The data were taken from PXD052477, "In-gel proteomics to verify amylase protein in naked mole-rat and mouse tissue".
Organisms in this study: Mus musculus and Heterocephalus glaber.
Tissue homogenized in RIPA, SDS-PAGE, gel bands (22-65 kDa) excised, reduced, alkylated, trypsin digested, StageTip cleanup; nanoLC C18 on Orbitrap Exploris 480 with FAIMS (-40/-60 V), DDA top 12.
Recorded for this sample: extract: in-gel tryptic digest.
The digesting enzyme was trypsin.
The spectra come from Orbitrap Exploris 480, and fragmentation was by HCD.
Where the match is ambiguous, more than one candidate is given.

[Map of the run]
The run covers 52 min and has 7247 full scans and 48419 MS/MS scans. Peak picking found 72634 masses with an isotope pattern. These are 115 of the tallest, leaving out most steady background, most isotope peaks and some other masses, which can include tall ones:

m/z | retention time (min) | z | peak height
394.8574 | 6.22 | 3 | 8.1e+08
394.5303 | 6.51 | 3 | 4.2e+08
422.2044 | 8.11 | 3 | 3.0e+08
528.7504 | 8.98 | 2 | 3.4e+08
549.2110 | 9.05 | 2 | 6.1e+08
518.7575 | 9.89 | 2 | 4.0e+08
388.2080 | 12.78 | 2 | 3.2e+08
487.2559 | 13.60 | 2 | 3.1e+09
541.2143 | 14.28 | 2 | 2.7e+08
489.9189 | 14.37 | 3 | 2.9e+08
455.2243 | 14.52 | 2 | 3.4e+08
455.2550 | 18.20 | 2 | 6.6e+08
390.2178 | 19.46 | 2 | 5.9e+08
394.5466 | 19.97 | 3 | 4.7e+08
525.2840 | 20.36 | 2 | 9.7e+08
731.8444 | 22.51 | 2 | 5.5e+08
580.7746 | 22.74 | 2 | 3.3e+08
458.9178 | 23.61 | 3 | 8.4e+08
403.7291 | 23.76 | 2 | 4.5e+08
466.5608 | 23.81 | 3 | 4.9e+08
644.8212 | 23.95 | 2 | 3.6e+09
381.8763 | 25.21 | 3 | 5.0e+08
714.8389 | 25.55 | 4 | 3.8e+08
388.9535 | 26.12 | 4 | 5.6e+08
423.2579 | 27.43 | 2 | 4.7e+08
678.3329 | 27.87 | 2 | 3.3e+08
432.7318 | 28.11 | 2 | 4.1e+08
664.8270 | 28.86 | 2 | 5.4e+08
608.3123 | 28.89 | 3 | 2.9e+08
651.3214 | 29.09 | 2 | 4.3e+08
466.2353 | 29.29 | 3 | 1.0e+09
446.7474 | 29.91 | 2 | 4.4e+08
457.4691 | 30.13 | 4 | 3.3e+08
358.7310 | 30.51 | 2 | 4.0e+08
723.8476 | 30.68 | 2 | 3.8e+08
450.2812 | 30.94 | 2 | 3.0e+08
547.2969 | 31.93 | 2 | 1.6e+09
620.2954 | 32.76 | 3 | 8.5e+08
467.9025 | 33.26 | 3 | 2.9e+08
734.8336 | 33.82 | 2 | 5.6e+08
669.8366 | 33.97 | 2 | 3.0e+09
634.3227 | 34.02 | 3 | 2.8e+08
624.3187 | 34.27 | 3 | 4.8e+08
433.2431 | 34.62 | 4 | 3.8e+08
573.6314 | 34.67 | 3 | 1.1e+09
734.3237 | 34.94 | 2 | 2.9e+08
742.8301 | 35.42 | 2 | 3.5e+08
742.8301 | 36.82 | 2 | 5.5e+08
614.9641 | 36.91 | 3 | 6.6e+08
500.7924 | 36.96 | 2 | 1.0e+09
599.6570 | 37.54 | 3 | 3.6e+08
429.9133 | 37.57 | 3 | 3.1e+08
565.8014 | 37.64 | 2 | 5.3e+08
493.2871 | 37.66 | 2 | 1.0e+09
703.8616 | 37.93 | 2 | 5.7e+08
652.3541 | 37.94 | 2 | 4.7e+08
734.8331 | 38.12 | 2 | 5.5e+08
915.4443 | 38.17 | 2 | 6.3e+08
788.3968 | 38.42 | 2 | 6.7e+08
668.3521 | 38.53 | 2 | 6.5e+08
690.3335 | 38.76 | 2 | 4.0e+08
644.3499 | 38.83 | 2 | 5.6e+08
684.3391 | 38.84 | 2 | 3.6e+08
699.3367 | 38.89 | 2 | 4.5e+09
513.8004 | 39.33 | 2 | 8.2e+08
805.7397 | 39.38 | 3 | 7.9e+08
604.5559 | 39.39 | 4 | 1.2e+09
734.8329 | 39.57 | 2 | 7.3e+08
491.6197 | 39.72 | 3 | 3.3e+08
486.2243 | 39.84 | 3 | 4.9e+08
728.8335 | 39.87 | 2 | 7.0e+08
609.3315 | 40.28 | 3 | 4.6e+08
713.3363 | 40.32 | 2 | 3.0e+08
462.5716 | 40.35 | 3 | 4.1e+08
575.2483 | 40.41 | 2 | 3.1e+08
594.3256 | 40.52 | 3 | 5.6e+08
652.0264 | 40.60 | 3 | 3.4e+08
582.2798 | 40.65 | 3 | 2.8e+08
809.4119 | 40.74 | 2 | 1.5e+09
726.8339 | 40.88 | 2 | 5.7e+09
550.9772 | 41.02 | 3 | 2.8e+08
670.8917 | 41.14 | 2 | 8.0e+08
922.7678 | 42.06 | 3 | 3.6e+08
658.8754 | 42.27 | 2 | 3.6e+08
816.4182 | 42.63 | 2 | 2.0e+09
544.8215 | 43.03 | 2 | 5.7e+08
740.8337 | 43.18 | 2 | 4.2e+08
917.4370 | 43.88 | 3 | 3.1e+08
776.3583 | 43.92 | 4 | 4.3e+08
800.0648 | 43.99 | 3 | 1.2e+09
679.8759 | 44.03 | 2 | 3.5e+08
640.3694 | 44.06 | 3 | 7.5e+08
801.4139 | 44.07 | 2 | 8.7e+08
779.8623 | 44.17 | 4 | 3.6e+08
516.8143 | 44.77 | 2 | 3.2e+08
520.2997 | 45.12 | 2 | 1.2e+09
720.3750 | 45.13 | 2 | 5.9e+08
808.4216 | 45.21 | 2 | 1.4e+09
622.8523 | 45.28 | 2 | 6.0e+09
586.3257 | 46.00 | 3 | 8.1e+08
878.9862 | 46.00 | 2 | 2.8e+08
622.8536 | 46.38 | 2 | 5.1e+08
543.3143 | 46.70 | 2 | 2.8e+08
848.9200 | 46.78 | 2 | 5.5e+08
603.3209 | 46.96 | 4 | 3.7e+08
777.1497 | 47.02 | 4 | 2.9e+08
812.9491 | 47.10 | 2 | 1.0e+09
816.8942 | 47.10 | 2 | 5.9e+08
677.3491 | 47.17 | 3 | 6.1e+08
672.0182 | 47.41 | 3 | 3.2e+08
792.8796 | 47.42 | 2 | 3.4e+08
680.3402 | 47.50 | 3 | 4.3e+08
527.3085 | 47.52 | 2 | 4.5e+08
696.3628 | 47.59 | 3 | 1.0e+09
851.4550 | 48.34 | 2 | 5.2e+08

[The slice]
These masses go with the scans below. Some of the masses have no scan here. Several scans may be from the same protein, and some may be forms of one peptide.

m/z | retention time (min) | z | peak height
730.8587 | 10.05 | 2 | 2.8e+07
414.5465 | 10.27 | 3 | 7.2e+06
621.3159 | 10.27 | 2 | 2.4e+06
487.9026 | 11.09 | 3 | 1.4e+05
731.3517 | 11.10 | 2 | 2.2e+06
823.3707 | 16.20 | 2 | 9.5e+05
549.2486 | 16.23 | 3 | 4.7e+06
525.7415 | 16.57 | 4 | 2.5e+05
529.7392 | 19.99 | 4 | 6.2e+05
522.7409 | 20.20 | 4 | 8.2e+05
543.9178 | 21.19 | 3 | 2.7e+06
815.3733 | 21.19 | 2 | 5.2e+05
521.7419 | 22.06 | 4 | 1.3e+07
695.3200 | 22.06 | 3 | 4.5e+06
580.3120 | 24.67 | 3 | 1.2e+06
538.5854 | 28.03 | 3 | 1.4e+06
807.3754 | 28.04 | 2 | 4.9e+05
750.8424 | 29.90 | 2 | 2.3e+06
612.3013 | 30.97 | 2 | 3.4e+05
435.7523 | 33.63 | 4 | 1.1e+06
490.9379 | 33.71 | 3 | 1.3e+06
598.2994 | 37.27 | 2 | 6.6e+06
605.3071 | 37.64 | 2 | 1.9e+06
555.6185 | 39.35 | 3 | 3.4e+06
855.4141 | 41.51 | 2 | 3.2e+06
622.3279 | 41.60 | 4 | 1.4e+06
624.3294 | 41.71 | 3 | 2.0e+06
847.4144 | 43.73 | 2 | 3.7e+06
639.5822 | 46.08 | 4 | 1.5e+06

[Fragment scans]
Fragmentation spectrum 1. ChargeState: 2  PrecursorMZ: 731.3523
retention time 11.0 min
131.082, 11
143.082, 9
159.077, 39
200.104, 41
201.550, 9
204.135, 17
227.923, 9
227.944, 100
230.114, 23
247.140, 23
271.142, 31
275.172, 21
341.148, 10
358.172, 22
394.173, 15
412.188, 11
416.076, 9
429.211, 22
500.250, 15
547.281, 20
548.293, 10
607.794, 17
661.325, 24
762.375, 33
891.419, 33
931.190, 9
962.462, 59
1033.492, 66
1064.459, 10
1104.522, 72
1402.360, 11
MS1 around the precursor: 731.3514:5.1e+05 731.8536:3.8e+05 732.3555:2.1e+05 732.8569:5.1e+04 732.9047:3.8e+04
What it could be: {"SAAQAAAQ(+0.98)TNSNAAGK": "99%"}
Ions assigned: 1104.522 is y12, 1033.492 is y11, 962.462 is y10, 200.104 is int(AQ), 159.077 is b2, 891.419 is y9, 762.375 is y8, 271.142 is int(AAQ), 661.325 is y7, 230.114 is b3, 358.172 is b4, 429.211 is b5, 275.172 is y3, 547.281 is y6, 204.135 is y2, 607.794 is y13-H2O(2+), 500.250 is b6, 131.082 is a2, 412.188 is b5-NH3, 341.148 is b4-NH3, 143.082 is int(AA)

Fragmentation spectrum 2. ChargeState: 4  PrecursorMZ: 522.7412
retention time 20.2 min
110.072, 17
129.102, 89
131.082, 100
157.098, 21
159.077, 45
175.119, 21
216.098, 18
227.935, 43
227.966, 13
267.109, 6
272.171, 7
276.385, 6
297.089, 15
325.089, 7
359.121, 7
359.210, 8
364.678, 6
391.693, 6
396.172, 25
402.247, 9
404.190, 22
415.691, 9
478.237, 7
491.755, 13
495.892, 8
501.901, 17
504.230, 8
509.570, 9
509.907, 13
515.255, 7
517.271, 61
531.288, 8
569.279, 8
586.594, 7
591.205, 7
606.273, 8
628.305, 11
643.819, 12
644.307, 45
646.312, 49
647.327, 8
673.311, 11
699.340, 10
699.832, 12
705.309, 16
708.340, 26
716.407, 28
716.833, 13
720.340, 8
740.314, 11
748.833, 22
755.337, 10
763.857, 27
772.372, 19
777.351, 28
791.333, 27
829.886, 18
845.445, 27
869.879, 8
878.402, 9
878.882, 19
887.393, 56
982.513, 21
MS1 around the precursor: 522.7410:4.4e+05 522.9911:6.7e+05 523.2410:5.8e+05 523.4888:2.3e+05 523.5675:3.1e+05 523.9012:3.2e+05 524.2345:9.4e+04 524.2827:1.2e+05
What it could be: {"SAGVDDQENW(+3.99)HEGKENIR": "85%", "none of these": "15%"}
Ions assigned: 131.082 is a2, 129.102 is int(GV-CO), 887.393 is y14(2+), 159.077 is b2, 716.407 is y6, 845.445 is y7, 763.857 is y12-NH3(2+), 708.340 is y11(2+), 157.098 is int(GV), 982.513 is y8, 175.119 is y1, 878.882 is y14-NH3(2+), 772.372 is y12(2+), 216.098 is b3, 829.886 is y13(2+), 110.072 is imm. H, 491.755 is y8(2+), 643.819 is y10(2+), 699.832 is y11-NH3(2+), 699.340 is y11-H2O(2+), 878.402 is y14-H2O(2+), 402.247 is y3, 531.288 is y4, 359.121 is int(DDQ), 515.255 is y12(3+), 267.109 is int(HE)

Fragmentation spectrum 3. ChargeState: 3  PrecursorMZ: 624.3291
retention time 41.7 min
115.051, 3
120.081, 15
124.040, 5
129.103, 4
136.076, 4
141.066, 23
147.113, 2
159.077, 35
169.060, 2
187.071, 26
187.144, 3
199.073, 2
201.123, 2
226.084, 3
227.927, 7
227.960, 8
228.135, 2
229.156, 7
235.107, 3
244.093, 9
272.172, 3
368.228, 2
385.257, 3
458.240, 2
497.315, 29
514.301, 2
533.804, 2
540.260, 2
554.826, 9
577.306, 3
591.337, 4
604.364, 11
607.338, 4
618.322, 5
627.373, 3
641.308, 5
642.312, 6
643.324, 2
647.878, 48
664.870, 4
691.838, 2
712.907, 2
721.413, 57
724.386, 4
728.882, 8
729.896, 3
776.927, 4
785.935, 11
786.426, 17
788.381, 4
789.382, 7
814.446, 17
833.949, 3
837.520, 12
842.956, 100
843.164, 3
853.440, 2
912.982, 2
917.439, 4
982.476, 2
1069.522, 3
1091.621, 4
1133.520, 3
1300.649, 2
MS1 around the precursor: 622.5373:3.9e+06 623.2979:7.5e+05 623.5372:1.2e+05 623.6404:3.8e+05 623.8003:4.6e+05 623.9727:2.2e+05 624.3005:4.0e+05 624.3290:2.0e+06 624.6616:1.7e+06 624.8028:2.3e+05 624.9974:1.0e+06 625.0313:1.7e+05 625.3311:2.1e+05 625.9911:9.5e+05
What it could be: {"GEGGEFSVDRPIIERPI": "50%", "GEGGEFSVDRPIIERPL": "50%"}
These differ only by I and L, which have the same mass.
Ions assigned (first sequence): 842.956 is y15(2+), 721.413 is y12(2+), 647.878 is y11(2+), 159.077 is a2, 497.315 is y8(2+), 187.071 is b2, 814.446 is y14(2+), 120.081 is imm. F, 837.520 is y7, 785.935 is y13(2+), 604.364 is y10(2+), 244.093 is b3, 554.826 is y9(2+), 229.156 is y2, 618.322 is prec-H2O(3+), 776.927 is y13-H2O(2+), 1091.621 is y9-NH3, 115.051 is int(GG), 833.949 is y15-H2O(2+), 385.257 is y3, 226.084 is b3-H2O, 235.107 is int(FS), 514.301 is y4, 368.228 is y3-NH3, 458.240 is int(SVDR), 712.907 is y12-NH3(2+), 169.060 is b2-H2O

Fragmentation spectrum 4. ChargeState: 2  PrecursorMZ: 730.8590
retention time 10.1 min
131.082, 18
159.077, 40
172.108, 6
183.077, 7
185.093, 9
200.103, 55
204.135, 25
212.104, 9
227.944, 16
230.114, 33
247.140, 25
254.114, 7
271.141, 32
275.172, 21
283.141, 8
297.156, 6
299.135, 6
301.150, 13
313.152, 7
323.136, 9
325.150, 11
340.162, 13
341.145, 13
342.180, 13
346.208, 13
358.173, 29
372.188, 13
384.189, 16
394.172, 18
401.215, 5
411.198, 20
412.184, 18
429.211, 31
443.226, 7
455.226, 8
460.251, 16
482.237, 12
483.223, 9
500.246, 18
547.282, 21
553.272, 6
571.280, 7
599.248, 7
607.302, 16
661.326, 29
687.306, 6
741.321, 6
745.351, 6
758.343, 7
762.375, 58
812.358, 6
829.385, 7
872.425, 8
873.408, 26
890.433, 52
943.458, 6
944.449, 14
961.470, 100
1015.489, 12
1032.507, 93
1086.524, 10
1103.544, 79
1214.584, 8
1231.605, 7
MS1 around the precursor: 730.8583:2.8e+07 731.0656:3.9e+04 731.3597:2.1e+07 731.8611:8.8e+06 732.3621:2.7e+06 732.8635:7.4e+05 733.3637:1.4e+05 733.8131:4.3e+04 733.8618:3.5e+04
Against scan 1, this peptide measures about 0.99 Da lighter. Recurring here: scan 1's b4, b5, b6, y2, y3, y6, y7 and y8. Moved by the same mass: that scan's y9 to 890.433, y10 to 961.470, y11 to 1032.507, y12 to 1103.544.
What it could be: {"SAAQAAAQTNSNAAGK": "99%"}
Ions assigned: 961.470 is y10, 1032.507 is y11, 1103.544 is y12, 762.375 is y8, 200.103 is int(AQ), 890.433 is y9, 159.077 is b2, 230.114 is b3, 271.141 is int(AAQ), 429.211 is b5, 358.173 is b4, 661.326 is y7, 873.408 is y9-NH3, 204.135 is y2, 547.282 is y6, 275.172 is y3, 411.198 is b5-H2O, 131.082 is a2, 412.184 is b5-NH3, 500.246 is b6, 607.302 is y13-H2O(2+), 460.251 is y5, 944.449 is y10-NH3, 301.150 is int(AQT), 341.145 is b4-NH3, 342.180 is int(AAQA), 346.208 is y4, 372.188 is int(AAQT), 340.162 is b4-H2O, 1015.489 is y11-NH3, 482.237 is b6-H2O, 1086.524 is y12-NH3, 212.104 is b3-H2O, 483.223 is b6-NH3, 283.141 is int(AQT-H2O), 1214.584 is y13-NH3, 872.425 is y9-H2O, 1231.605 is y13, 443.226 is y5-NH3, 571.280 is b7, 553.272 is b7-H2O, 172.108 is int(AQ-CO), 745.351 is y8-NH3, 943.458 is y10-H2O, 401.215 is a5

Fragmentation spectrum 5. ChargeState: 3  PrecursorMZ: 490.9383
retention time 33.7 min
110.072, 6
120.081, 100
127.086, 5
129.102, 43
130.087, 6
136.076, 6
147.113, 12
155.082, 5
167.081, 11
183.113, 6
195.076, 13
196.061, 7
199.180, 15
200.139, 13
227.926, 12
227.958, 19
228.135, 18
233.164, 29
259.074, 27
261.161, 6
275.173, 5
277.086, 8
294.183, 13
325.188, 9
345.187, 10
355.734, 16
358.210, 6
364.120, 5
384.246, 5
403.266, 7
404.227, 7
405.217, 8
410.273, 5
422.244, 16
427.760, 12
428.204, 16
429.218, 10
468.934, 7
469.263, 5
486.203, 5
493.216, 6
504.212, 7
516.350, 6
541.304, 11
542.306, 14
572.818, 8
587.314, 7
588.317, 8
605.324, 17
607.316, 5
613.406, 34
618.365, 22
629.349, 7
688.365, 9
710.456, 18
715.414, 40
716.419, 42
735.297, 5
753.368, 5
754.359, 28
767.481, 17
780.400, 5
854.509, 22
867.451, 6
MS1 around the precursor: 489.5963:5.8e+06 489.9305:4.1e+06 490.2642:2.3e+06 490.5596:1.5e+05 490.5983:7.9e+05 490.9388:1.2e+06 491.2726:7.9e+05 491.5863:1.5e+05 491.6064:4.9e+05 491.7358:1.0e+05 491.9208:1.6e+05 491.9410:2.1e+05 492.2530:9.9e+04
What it could be: {"EM(+15.99)LNISGPPLKAGK": "99%"}
Ions assigned: 129.102 is y1-H2O, 613.406 is y6, 259.074 is b2-H2O, 854.509 is y9, 710.456 is y7, 767.481 is y8, 355.734 is y7(2+), 427.760 is y9(2+), 147.113 is y1, 277.086 is b2, 504.212 is b4, 403.266 is y4, 130.087 is y1-NH3, 516.350 is y5, 384.246 is y8(2+), 275.173 is y3, 486.203 is b4-H2O

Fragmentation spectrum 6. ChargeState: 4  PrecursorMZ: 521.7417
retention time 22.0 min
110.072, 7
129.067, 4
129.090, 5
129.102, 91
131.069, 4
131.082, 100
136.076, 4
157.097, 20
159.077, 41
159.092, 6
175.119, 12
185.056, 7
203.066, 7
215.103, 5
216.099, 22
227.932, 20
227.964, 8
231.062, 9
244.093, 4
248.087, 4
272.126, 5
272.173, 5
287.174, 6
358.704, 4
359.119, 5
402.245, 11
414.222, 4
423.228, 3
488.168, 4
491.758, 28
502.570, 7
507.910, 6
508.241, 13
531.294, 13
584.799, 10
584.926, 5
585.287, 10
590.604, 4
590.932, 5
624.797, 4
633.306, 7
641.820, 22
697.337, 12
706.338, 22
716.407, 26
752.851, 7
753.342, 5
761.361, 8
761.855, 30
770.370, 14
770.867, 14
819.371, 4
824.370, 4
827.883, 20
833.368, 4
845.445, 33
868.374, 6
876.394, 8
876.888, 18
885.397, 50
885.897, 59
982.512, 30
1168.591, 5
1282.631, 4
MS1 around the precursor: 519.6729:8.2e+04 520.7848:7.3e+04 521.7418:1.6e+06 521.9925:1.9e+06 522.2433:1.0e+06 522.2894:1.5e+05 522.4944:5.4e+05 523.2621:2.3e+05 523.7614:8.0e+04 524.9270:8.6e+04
Relative to scan 2, this peptide measures about 4.00 Da lighter. Shared peaks include that scan's b3, y1, y3, y4, y6, y7, y8 and y8(2+). Moved by the same mass, divided by the ion's charge: that scan's y10(2+) to 641.820, y11(2+) to 706.338, y12(2+) to 770.370, y13(2+) to 827.883, y14(2+) to 885.397.
What it could be: {"SAGVDDQENWHEGKENIR": "99%"}
Ions assigned: 131.082 is a2, 129.102 is int(GV-CO), 885.897 is y14(2+) M+1, 885.397 is y14(2+), 159.077 is b2, 845.445 is y7, 982.512 is y8, 761.855 is y12-NH3(2+), 491.758 is y8(2+), 716.407 is y6, 706.338 is y11(2+), 641.820 is y10(2+), 216.099 is b3, 827.883 is y13(2+), 157.097 is int(GV), 876.888 is y14-NH3(2+), 770.867 is y12(2+) M+1, 770.370 is y12(2+), 531.294 is y4, 175.119 is y1, 697.337 is y11-H2O(2+), 402.245 is y3, 584.799 is y9(2+), 231.062 is int(DD), 761.361 is y12-H2O(2+), 876.394 is y14-H2O(2+), 203.066 is int(DD-CO), 633.306 is y10-NH3(2+), 110.072 is imm. H, 159.092 is imm. W, 1168.591 is y9, 359.119 is int(DDQ), 272.126 is int(GVD), 215.103 is int(VD), 819.371 is y13-NH3(2+), 244.093 is int(DQ), 358.704 is y6(2+), 1282.631 is y10, 590.604 is y14(3+), 414.222 is y7-H2O(2+), 129.067 is int(AG), 423.228 is y7(2+)

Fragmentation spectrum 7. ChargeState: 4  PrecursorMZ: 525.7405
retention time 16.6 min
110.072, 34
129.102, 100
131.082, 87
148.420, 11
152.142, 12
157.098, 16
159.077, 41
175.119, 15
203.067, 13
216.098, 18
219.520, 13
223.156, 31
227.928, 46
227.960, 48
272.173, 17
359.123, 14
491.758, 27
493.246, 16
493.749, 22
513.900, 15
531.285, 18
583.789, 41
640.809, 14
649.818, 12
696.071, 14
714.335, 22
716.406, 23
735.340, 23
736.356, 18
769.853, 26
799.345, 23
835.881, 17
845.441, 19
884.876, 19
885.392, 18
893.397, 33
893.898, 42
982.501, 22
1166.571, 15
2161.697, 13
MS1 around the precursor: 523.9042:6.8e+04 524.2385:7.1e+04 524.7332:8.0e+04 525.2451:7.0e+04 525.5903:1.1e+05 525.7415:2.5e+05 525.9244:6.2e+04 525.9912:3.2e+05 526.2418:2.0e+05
Compared with scan 6, the neutral mass is about 16.00 Da heavier. Recurring here: scan 6's b2, b3, y1, y4, y6, y7, y8 and y8(2+). Shifted by that mass, divided by the ion's charge: scan 6's y10(2+) to 649.818, y11(2+) to 714.335, y13(2+) to 835.881, y14(2+) to 893.397.
What it could be: {"SAGVDDQENW(+15.99)HEGKENIR": "75%", "none of these": "25%"}
Ions assigned: 129.102 is int(GV-CO), 131.082 is a2, 893.898 is y14(2+) M+1, 583.789 is y9-H2O(2+), 159.077 is b2, 110.072 is imm. H, 893.397 is y14(2+), 491.758 is y8(2+), 769.853 is y12-NH3(2+), 716.406 is y6, 714.335 is y11(2+), 982.501 is y8, 884.876 is y14-NH3(2+), 845.441 is y7, 216.098 is b3, 531.285 is y4, 835.881 is y13(2+), 157.098 is int(GV), 175.119 is y1, 1166.571 is y9-H2O, 640.809 is y10-H2O(2+), 359.123 is int(DDQ), 649.818 is y10(2+)

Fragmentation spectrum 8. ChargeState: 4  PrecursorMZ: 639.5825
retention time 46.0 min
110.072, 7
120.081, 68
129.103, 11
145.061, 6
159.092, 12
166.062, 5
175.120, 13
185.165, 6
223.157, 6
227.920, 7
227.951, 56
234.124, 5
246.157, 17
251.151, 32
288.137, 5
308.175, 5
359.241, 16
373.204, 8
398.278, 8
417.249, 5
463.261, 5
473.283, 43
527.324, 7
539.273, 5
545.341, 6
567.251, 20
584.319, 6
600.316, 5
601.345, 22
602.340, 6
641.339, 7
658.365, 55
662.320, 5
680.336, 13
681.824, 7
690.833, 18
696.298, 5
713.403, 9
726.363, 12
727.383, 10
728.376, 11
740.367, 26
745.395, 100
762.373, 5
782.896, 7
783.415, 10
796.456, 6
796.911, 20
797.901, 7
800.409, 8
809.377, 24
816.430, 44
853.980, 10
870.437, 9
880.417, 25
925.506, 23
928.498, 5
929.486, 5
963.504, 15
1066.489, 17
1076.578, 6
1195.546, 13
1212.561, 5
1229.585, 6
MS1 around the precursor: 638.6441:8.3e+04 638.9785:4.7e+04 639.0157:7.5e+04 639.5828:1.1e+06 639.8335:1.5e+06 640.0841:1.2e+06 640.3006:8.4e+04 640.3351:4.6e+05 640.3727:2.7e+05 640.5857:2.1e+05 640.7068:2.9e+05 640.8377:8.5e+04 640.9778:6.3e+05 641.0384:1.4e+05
What it could be: {"LHGSGDLEAWEKGVLFASGQNLAR": "99%"}
Ions assigned: 745.395 is y7, 120.081 is imm. F, 658.365 is y6, 816.430 is y8, 473.283 is y4, 251.151 is b2, 740.367 is b14(2+), 880.417 is b9, 809.377 is b8, 601.345 is y5, 796.911 is b15(2+), 567.251 is b6, 690.833 is b13(2+), 1066.489 is b10, 246.157 is y2, 359.241 is y3, 963.504 is y9, 680.336 is b7, 175.120 is y1, 1195.546 is b11, 159.092 is imm. W, 728.376 is y7-NH3, 727.383 is y7-H2O, 870.437 is b16(2+), 398.278 is int(KGVL), 373.204 is y7(2+), 641.339 is y6-NH3, 681.824 is b13-H2O(2+), 110.072 is imm. H, 584.319 is y5-NH3, 1076.578 is y10, 145.061 is int(GS), 223.157 is a2, 308.175 is b3, 662.320 is b12(2+), 417.249 is int(GVLF), 929.486 is y17-H2O(2+)

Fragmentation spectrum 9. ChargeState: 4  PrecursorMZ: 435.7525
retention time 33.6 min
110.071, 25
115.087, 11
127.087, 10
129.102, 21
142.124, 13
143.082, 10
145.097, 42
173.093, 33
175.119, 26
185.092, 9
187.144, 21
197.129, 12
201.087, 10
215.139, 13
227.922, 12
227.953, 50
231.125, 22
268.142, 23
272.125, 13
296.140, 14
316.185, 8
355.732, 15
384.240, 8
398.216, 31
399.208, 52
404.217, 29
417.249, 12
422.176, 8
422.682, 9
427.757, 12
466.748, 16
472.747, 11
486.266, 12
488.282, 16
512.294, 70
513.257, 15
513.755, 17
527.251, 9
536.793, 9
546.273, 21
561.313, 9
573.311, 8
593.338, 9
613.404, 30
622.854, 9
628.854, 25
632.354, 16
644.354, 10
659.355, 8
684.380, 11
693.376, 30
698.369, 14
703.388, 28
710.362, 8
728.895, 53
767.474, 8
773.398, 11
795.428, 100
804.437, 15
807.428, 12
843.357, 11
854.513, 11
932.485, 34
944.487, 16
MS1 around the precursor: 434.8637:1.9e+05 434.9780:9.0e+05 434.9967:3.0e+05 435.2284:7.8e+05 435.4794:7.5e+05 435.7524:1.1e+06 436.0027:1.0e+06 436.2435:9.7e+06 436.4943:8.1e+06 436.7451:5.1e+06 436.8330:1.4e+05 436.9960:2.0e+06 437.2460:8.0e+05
Compared with scan 5, the neutral mass is about 269.19 Da heavier. Recurring here: that scan's y6, y7(2+), y8, y8(2+), y9 and y9(2+). Moved by the same mass: that scan's b2 to 546.273 (b4 here), b4 to 773.398 (b6 here).
What it could be: {"LREM(+15.99)LNISGPPLKAGK": "90%"}
Ions assigned: 613.404 is y6, 129.102 is y1-H2O, 546.273 is b4, 355.732 is y7(2+), 427.757 is y9(2+), 854.513 is y9, 773.398 is b6, 127.087 is b2-NH3(2+), 659.355 is b5, 384.240 is y8(2+), 767.474 is y8

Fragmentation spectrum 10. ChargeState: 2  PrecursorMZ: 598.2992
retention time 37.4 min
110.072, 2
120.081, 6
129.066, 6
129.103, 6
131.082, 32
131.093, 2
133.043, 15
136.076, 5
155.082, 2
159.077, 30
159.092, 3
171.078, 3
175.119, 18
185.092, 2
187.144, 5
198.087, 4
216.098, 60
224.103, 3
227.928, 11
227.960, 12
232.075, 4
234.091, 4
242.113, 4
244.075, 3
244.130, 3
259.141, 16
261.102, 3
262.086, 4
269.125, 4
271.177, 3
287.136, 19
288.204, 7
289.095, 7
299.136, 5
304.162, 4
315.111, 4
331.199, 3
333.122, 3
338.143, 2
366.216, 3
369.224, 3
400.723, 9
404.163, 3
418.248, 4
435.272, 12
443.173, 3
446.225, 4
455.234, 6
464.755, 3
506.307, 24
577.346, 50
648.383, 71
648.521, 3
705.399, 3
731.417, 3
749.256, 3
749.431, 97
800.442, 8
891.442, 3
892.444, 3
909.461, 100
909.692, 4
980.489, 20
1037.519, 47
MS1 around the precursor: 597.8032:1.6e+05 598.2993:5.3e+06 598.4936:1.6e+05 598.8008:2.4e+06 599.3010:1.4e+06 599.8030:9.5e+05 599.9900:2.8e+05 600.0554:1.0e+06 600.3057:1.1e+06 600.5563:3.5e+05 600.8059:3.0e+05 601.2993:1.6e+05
What it could be: {"SAGAC(+57.02)TAAAFLR": "99%"}
Ions assigned: 909.461 is y8, 749.431 is y7, 648.383 is y6, 216.098 is b3, 577.346 is y5, 1037.519 is y10, 131.082 is a2, 159.077 is b2, 506.307 is y4, 287.136 is b4, 175.119 is y1, 259.141 is a4, 133.043 is imm. C(cam), 435.272 is y3, 289.095 is int(GAC(+57.02)), 288.204 is y2, 455.234 is y8(2+), 120.081 is imm. F, 129.066 is int(AG), 269.125 is b4-H2O, 418.248 is y3-NH3, 446.225 is y8-H2O(2+), 315.111 is int(AC(+57.02)T-H2O), 234.091 is int(C(+57.02)T-CO), 262.086 is int(C(+57.02)T), 198.087 is b3-H2O, 232.075 is int(AC(+57.02)), 333.122 is int(AC(+57.02)T), 366.216 is y7-H2O(2+), 892.444 is y8-NH3, 404.163 is int(AC(+57.02)TA), 731.417 is y7-H2O, 244.130 is int(TAA), 271.177 is y2-NH3, 244.075 is int(C(+57.02)T-H2O)

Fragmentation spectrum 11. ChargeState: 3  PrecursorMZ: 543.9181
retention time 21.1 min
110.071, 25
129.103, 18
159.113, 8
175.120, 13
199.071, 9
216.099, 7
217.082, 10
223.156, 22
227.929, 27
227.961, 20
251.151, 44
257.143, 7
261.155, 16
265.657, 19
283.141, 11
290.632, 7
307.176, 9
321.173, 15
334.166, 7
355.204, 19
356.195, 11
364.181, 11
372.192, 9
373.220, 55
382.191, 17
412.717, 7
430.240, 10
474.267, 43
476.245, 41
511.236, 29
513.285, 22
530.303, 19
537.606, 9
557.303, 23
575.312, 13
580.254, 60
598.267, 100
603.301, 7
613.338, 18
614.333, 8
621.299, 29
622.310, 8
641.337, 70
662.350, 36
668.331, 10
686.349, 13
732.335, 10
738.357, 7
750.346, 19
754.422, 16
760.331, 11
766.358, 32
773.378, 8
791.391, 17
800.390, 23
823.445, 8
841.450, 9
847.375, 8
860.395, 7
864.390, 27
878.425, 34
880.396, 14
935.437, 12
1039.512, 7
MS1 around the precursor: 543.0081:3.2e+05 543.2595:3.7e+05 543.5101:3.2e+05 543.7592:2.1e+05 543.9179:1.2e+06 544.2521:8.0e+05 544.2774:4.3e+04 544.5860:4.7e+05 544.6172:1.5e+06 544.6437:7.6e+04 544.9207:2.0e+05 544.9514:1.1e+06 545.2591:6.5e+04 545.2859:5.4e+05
What it could be: {"HLMESPANEM(+15.99)TPTR": "99%"}
Ions assigned: 598.267 is b5, 580.254 is b5-H2O, 373.220 is y3, 251.151 is b2, 474.267 is y4, 766.358 is b7, 621.299 is y5, 511.236 is b4, 864.390 is y7, 110.071 is imm. H, 557.303 is y5-CH4SO, 800.390 is y7-CH4SO, 223.156 is a2, 750.346 is y6, 382.191 is b3, 880.396 is b8, 175.120 is y1, 686.349 is y6-CH4SO, 283.141 is int(PAN), 356.195 is y3-NH3, 364.181 is b3-H2O, 217.082 is int(ES), 732.335 is y6-H2O, 199.071 is int(ES-H2O), 738.357 is a7, 290.632 is b5-H2O(2+)

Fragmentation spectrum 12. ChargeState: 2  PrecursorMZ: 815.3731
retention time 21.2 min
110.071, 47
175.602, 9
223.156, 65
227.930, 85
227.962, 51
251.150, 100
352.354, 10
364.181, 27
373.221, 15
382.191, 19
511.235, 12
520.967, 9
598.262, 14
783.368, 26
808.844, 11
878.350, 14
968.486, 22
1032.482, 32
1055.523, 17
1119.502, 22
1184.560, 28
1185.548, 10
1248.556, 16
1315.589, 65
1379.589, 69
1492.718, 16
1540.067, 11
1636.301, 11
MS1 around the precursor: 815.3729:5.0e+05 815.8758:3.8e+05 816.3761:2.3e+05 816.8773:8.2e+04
Same neutral mass as scan 11, at another charge and at about the same time. Recurring here: scan 11's b2, b3, b4, b5 and y3.
What it could be: {"HLMESPANEM(+15.99)TPTR": "90%"}
Ions assigned: 251.150 is b2, 1379.589 is y12, 1315.589 is y12-CH4SO, 223.156 is a2, 110.071 is imm. H, 1032.482 is y9, 1184.560 is y11-CH4SO, 364.181 is b3-H2O, 783.368 is prec-CH4SO(2+), 968.486 is y9-CH4SO, 1119.502 is y10, 382.191 is b3, 1248.556 is y11, 373.221 is y3, 598.262 is b5, 511.235 is b4

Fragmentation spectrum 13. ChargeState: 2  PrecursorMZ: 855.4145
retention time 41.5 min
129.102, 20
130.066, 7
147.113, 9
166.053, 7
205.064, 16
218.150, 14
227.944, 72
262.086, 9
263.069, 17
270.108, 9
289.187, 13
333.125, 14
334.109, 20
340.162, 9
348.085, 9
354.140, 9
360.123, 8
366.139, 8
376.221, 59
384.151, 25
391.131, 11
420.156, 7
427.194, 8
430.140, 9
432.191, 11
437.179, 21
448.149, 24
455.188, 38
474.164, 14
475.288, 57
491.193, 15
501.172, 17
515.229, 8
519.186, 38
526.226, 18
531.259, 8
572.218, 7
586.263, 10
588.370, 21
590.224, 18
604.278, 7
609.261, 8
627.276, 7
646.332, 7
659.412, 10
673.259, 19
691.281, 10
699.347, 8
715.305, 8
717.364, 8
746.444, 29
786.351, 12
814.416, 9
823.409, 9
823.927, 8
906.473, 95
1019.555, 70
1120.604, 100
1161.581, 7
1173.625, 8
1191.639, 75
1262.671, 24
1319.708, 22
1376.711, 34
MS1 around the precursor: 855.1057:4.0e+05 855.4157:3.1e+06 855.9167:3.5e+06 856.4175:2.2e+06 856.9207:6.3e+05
What it could be: {"ADM(+15.99)GGAATIC(+57.02)SAIVSAAK": "99%"}
Ions assigned: 1120.604 is y11, 906.473 is y9, 1191.639 is y12, 1019.555 is y10, 376.221 is y4, 475.288 is y5, 455.188 is b6-CH4SO, 519.186 is b6, 1376.711 is y15, 746.444 is y8, 384.151 is b5-CH4SO, 1262.671 is y13, 448.149 is b5, 1319.708 is y14, 588.370 is y6, 129.102 is y1-H2O, 334.109 is b3, 673.259 is b8-H2O, 590.224 is b7, 526.226 is b7-CH4SO, 263.069 is int(DM(+15.99)), 501.172 is b6-H2O, 205.064 is int(M(+15.99)G), 491.193 is a6, 333.125 is int(M(+15.99)GGA), 218.150 is y2, 289.187 is y3, 786.351 is b9-H2O, 391.131 is b4, 432.191 is int(IC(+57.02)SA), 659.412 is y7, 691.281 is b8, 147.113 is y1, 262.086 is int(M(+15.99)GG), 270.108 is b3-CH4SO, 430.140 is b5-H2O, 1173.625 is y12-H2O, 572.218 is b7-H2O, 627.276 is b8-CH4SO, 420.156 is a5

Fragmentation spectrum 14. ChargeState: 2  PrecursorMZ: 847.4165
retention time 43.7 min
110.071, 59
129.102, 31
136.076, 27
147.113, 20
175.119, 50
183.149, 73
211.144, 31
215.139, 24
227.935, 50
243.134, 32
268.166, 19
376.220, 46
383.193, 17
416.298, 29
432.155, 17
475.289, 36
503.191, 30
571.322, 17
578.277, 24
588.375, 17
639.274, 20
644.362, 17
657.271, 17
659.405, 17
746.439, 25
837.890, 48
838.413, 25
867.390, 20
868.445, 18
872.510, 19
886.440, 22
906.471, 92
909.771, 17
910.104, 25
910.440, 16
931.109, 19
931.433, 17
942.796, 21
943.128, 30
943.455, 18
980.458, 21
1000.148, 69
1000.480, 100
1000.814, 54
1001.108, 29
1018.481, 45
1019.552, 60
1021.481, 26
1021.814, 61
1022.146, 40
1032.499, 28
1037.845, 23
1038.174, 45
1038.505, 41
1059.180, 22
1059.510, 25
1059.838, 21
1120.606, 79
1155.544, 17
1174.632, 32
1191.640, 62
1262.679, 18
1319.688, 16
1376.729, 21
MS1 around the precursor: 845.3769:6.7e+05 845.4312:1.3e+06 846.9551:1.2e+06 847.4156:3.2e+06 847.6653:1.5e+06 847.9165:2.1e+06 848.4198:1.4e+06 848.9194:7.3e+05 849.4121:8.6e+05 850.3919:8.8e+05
Compared with scan 13, the neutral mass is about 16.00 Da lighter. Recurring here: that scan's y8, y9, y10, y11, y12, y13, y14 and y15. Shifted by that mass: scan 13's b5 to 432.155, b6 to 503.191.
What it could be: {"ADMGGAATIC(+57.02)SAIVSAAK": "99%"}
Ions assigned: 906.471 is y9, 1120.606 is y11, 1191.640 is y12, 1019.552 is y10, 376.220 is y4, 475.289 is y5, 1174.632 is y12-NH3, 129.102 is y1-H2O, 503.191 is b6, 746.439 is y8, 838.413 is prec-H2O(2+), 1376.729 is y15, 147.113 is y1, 1262.679 is y13, 432.155 is b5, 659.405 is y7, 657.271 is b8-H2O, 588.375 is y6, 1319.688 is y14

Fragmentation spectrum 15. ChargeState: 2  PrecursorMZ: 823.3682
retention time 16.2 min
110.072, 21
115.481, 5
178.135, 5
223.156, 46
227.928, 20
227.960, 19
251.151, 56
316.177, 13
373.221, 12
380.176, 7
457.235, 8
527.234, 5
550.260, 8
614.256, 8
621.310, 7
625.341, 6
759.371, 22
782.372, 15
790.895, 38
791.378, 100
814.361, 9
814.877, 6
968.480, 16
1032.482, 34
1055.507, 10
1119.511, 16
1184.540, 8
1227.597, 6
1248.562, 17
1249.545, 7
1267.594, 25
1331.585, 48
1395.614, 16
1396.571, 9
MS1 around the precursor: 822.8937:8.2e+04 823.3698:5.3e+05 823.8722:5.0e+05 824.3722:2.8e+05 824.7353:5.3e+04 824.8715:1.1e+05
Compared with scan 11, the neutral mass is about 15.99 Da heavier. Shared peaks include that scan's b2, y3 and y5. Shifted by that mass: that scan's b4 to 527.234, b5 to 614.256.
What it could be: {"HLM(+15.99)ESPANEM(+15.99)TPTR": "90%"}
Ions assigned: 791.378 is prec-CH4SO(2+), 251.151 is b2, 223.156 is a2, 1032.482 is y9, 110.072 is imm. H, 1248.562 is y11, 1119.511 is y10, 1395.614 is y12, 968.480 is y9-CH4SO, 373.221 is y3, 814.361 is prec-H2O(2+), 614.256 is b5, 457.235 is y4-NH3, 380.176 is b3-H2O, 621.310 is y5, 527.234 is b4

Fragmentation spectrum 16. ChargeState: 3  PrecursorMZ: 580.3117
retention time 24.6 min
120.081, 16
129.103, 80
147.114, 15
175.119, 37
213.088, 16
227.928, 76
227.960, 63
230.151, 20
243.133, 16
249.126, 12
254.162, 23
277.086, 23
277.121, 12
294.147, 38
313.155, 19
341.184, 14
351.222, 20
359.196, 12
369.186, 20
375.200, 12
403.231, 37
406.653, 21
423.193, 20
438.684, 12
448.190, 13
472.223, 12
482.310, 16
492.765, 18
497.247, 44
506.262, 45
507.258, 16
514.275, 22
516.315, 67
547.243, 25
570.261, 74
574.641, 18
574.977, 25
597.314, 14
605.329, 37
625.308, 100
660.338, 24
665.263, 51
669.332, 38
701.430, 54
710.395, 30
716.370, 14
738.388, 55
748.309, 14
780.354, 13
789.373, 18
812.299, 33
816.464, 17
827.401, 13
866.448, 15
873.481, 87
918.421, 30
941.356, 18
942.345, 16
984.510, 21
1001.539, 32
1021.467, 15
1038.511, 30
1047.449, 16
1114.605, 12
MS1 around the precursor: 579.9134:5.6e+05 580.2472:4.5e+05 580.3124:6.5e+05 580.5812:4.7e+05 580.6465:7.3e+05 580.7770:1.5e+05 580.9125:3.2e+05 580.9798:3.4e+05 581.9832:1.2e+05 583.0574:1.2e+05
What it could be: {"RPDQQLQGDGKLIDR": "99%"}
Ions assigned: 625.308 is b5, 873.481 is y8, 516.315 is y4, 738.388 is b6, 701.430 is y6, 497.247 is b4, 403.231 is y3, 175.119 is y1, 1001.539 is y9, 1038.511 is b9, 710.395 is a6, 574.977 is prec-NH3(3+) M+1, 660.338 is b12-NH3(2+), 254.162 is b2, 984.510 is y9-NH3, 369.186 is b3, 351.222 is y6(2+), 313.155 is b5(2+), 492.765 is y9-NH3(2+), 574.641 is prec-NH3(3+), 816.464 is y7, 213.088 is int(PD), 866.448 is b7, 1021.467 is b9-NH3, 597.314 is a5, 1114.605 is y10, 249.126 is b4(2+)

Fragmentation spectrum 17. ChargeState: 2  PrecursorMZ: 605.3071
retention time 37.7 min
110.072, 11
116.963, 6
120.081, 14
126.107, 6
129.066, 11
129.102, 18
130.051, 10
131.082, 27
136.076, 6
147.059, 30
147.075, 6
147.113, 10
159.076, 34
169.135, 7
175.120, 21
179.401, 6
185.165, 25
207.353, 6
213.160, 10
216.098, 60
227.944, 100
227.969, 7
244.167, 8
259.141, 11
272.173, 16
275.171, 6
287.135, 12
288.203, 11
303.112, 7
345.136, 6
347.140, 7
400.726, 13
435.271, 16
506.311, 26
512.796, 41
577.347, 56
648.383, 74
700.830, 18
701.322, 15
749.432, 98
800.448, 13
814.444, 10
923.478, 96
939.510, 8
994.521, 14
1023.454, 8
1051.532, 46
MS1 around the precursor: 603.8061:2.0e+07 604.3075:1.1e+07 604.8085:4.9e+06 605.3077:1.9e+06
Relative to scan 10, this peptide measures about 14.02 Da heavier. Recurring here: scan 10's b4, y1, y2, y3, y4, y5, y6 and y7. Moved by the same mass: scan 10's y8 to 923.478, y10 to 1051.532.
What it could be: {"SAGAC(+71.04)TAAAFLR": "90%"}
Ions assigned: 749.432 is y7, 923.478 is y8, 648.383 is y6, 216.098 is b3, 577.347 is y5, 1051.532 is y10, 159.076 is b2, 131.082 is a2, 506.311 is y4, 175.120 is y1, 435.271 is y3, 994.521 is y9, 120.081 is imm. F, 287.135 is b4, 288.203 is y2, 129.066 is int(AG), 259.141 is a4, 303.112 is int(GAC(+71.04)), 347.140 is int(AC(+71.04)T)

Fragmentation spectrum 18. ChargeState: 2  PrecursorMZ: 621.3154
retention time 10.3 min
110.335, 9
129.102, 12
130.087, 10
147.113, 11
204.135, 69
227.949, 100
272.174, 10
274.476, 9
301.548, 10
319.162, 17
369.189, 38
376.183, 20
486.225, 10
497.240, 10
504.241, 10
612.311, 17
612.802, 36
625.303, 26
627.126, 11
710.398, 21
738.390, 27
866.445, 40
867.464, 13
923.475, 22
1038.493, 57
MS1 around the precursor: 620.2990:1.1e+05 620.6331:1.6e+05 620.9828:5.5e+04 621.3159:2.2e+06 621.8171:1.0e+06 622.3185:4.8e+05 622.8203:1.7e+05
Relative to scan 16, the neutral mass is about 497.30 Da lighter. Recurring here: scan 16's b3, b4, b5, b6, b7 and b9. Moved by the same mass: that scan's y6 to 204.135 (y2 here), y7 to 319.162 (y3 here), y8 to 376.183 (y4 here), y9 to 504.241 (y5 here).
What it could be: {"RPDQQLQGDGK": "99%"}
Ions assigned: 204.135 is y2, 1038.493 is b9, 866.445 is b7, 369.189 is b3, 612.802 is prec-NH3(2+), 738.390 is b6, 625.303 is b5, 923.475 is b8, 710.398 is a6, 376.183 is y4, 319.162 is y3, 612.311 is prec-H2O(2+), 129.102 is y1-H2O, 147.113 is y1, 497.240 is b4, 130.087 is y1-NH3, 486.225 is y5-H2O, 504.241 is y5

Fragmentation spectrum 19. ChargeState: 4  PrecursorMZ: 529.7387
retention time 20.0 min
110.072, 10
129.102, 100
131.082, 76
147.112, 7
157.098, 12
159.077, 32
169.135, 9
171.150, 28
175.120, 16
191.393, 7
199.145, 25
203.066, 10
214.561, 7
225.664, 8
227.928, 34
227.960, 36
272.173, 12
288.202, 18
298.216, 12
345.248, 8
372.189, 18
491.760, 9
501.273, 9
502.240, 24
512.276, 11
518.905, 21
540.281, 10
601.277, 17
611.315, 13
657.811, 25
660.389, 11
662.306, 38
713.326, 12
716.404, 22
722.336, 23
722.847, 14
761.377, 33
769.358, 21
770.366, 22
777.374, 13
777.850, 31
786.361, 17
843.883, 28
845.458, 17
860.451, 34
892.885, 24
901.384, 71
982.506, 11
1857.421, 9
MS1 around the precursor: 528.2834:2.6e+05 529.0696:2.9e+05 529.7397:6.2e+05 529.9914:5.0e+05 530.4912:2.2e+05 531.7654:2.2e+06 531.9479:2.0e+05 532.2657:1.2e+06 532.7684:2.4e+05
Relative to scan 6, the neutral mass is about 31.99 Da heavier. The peaks in common include scan 6's b2, y1, y6, y7, y8 and y8(2+). Moved by the same mass, divided by the ion's charge: scan 6's y10(2+) to 657.811, y11(2+) to 722.336, y12(2+) to 786.361, y13(2+) to 843.883, y14(2+) to 901.384.
What it could be: {"SAGVDDQENW(+31.99)HEGKENIR": "90%"}
Ions assigned: 129.102 is int(GV-CO), 131.082 is a2, 901.384 is y14(2+), 159.077 is b2, 777.850 is y12-NH3(2+), 843.883 is y13(2+), 657.811 is y10(2+), 892.885 is y14-NH3(2+), 722.336 is y11(2+), 716.404 is y6, 288.202 is y2, 372.189 is int(KEN), 845.458 is y7, 786.361 is y12(2+), 175.120 is y1, 713.326 is y11-H2O(2+), 157.098 is int(GV), 982.506 is y8, 110.072 is imm. H, 491.760 is y8(2+)

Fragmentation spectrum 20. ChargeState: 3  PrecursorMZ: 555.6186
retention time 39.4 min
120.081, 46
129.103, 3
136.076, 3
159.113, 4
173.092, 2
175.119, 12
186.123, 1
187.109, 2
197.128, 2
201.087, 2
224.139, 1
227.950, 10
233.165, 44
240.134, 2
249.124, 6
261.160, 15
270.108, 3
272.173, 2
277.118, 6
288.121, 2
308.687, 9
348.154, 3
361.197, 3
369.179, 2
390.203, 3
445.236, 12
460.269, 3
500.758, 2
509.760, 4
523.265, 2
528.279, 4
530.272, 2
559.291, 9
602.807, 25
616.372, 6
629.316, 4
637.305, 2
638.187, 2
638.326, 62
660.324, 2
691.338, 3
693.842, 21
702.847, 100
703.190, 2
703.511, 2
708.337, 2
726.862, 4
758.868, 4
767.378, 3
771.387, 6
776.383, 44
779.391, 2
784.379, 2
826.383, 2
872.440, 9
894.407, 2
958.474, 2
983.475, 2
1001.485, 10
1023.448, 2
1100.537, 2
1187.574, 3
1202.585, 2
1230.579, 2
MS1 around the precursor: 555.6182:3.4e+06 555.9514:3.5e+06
What it could be: {"LFEASVETGDRVWR": "99%"}
Ions assigned: 702.847 is y12(2+), 638.326 is y11(2+), 120.081 is imm. F, 233.165 is a2, 776.383 is b7, 602.807 is y10(2+), 693.842 is y12-H2O(2+), 261.160 is b2, 445.236 is y7(2+), 175.119 is y1, 1001.485 is y8-NH3, 872.440 is y7-NH3, 308.687 is y4(2+), 559.291 is y9(2+), 616.372 is y4, 277.118 is int(FE), 771.387 is y6-NH3, 249.124 is int(FE-CO), 159.113 is int(SV-CO), 509.760 is y8(2+), 629.316 is y11-H2O(2+), 460.269 is y3, 1187.574 is b11-H2O, 270.108 is int(EAS-H2O), 767.378 is y13-H2O(2+), 390.203 is b3, 361.197 is y2, 348.154 is int(FEA), 173.092 is int(EA-CO), 187.109 is int(SV), 201.087 is int(EA), 288.121 is int(EAS)

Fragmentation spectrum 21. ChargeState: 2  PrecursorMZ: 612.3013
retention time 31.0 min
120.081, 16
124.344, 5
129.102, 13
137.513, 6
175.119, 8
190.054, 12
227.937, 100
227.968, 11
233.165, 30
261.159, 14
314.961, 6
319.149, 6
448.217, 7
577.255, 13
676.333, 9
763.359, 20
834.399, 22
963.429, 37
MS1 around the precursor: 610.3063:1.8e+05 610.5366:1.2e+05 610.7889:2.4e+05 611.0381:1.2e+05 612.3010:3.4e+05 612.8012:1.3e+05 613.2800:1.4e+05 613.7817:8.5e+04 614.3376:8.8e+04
What it could be: {"LFEASVETGDR": "99%"}
Ions assigned: 963.429 is y9, 233.165 is a2, 834.399 is y8, 763.359 is y7, 120.081 is imm. F, 261.159 is b2, 577.255 is y5, 676.333 is y6, 175.119 is y1, 448.217 is y4

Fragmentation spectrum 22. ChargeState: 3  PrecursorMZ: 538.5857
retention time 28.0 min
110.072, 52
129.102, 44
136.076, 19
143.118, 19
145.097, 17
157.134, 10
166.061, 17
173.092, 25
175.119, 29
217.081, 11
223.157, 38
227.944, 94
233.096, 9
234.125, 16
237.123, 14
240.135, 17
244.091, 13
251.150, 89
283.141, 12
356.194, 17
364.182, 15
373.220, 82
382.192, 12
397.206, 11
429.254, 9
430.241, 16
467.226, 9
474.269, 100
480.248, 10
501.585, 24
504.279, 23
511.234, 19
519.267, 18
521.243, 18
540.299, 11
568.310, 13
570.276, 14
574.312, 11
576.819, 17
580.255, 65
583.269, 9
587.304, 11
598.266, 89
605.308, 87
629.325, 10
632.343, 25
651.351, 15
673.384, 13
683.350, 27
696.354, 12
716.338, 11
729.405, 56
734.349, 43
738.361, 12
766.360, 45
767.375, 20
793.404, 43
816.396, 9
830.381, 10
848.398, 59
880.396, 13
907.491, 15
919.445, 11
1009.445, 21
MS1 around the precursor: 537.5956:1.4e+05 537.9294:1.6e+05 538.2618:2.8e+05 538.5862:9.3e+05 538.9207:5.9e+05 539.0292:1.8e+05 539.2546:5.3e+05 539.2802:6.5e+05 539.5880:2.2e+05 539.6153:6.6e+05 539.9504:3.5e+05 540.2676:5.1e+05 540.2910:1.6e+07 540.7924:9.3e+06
Relative to scan 12, this peptide measures about 16.00 Da lighter. Recurring here: that scan's b2, b3, b4, b5 and y3.
What it could be: {"HLMESPANEMTPTR": "99%"}
Ions assigned: 474.269 is y4, 251.150 is b2, 598.266 is b5, 605.308 is y5, 373.220 is y3, 580.255 is b5-H2O, 848.398 is y7, 110.072 is imm. H, 766.360 is b7, 734.349 is y6, 223.157 is a2, 175.119 is y1, 1009.445 is b9, 511.234 is b4, 356.194 is y3-NH3, 364.182 is b3-H2O, 570.276 is a5, 244.091 is int(NE), 880.396 is b8, 382.192 is b3, 283.141 is int(PAN), 738.361 is a7, 217.081 is int(ES), 716.338 is y6-H2O, 587.304 is y5-H2O, 830.381 is y7-H2O, 233.096 is int(MT)

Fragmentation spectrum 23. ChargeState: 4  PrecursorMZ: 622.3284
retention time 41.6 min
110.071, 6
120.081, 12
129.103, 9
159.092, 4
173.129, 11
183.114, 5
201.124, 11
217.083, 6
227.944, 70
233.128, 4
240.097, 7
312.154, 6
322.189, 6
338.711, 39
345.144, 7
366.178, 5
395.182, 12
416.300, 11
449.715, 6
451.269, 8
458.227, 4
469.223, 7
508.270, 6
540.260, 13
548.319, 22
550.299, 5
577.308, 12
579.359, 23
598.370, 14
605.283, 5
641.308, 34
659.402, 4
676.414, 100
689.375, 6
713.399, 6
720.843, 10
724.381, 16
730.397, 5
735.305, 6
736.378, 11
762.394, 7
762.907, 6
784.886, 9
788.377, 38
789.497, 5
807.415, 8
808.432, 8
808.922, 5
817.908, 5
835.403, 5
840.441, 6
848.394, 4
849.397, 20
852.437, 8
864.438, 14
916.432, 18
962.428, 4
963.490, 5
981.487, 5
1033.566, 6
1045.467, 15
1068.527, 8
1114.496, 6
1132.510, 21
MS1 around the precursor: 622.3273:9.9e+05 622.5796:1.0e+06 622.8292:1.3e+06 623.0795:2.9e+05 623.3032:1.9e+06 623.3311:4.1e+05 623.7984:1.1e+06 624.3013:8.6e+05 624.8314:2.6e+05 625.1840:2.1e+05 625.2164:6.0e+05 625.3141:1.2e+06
What it could be: {"WAHLDIAGVM(+15.99)TNKDEIPYLRK": "99%"}
Ions assigned: 676.414 is y5, 338.711 is y5(2+), 579.359 is y4, 849.397 is b15(2+), 864.438 is b8, 395.182 is b3, 416.300 is y3, 736.378 is b6, 129.103 is y1-H2O, 784.886 is b14(2+), 807.415 is b7, 762.394 is y12(2+), 312.154 is b5(2+), 322.189 is int(AHL), 1033.566 is y8, 110.071 is imm. H, 508.270 is b4, 840.441 is y14(2+), 963.490 is b9, 366.178 is int(HLD), 605.283 is b5-H2O, 789.497 is y6, 730.397 is y12-CH4SO(2+), 159.092 is imm. W

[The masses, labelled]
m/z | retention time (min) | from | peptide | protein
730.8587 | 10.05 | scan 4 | SAAQAAAQTNSNAAGK | Serbp1
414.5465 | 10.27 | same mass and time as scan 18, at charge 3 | RPDQQLQGDGK | Serbp1
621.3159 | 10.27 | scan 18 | RPDQQLQGDGK | Serbp1
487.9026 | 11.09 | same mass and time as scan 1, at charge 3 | SAAQAAAQ(+0.98)TNSNAAGK | Serbp1
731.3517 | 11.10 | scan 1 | SAAQAAAQ(+0.98)TNSNAAGK | Serbp1
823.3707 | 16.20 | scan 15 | HLM(+15.99)ESPANEM(+15.99)TPTR | Lap3
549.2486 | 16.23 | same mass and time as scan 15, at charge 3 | HLM(+15.99)ESPANEM(+15.99)TPTR | Lap3
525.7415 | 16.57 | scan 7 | SAGVDDQENW(+15.99)HEGKENIR (uncertain) | Lap3, if the peptide is right
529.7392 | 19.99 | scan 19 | SAGVDDQENW(+31.99)HEGKENIR | Lap3
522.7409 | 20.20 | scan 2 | SAGVDDQENW(+3.99)HEGKENIR | Lap3
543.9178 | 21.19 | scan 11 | HLMESPANEM(+15.99)TPTR | Lap3
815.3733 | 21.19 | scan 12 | HLMESPANEM(+15.99)TPTR | Lap3
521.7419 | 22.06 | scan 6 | SAGVDDQENWHEGKENIR | Lap3
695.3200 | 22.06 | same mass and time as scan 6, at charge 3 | SAGVDDQENWHEGKENIR | Lap3
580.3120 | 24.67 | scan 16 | RPDQQLQGDGKLIDR | Serbp1
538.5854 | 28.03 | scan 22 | HLMESPANEMTPTR | Lap3
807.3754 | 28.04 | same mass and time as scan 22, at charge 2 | HLMESPANEMTPTR | Lap3
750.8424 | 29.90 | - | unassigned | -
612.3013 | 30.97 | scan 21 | LFEASVETGDR | Lap3
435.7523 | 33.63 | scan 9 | LREM(+15.99)LNISGPPLKAGK | Lap3
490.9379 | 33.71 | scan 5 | EM(+15.99)LNISGPPLKAGK | Lap3
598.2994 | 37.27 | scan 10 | SAGAC(+57.02)TAAAFLR | Lap3
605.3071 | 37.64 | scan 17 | SAGAC(+71.04)TAAAFLR | Lap3
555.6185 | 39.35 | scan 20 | LFEASVETGDRVWR | Lap3
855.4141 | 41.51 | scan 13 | ADM(+15.99)GGAATIC(+57.02)SAIVSAAK | Lap3
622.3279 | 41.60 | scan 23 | WAHLDIAGVM(+15.99)TNKDEIPYLRK | Lap3
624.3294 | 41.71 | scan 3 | GEGGEFSVDRPIIERPI (I or L uncertain) | Serbp1
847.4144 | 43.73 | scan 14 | ADMGGAATIC(+57.02)SAIVSAAK | Lap3
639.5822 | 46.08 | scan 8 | LHGSGDLEAWEKGVLFASGQNLAR | Lap3

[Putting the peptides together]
- Scans 1, 3, 4, 16 and 18: 4 peptides of SERPINE1 mRNA-binding protein 1 (Serbp1, Q9CY58, Mus musculus). These scans cover residues 53-68, 112-126 and 146-162 of its 407 residues.
- Scans 2, 5, 6, 8, 9, 10, 11, 12, 13, 14, 15, 17, 19, 20, 21, 22 and 23: 10 peptides of Cytosol aminopeptidase (Lap3, Q9CPY7, Mus musculus). These scans cover residues 67-82, 105-122, 177-214, 304-321, 418-431, 458-469 and 477-497 of its 519 residues. Scan 7 may belong here too.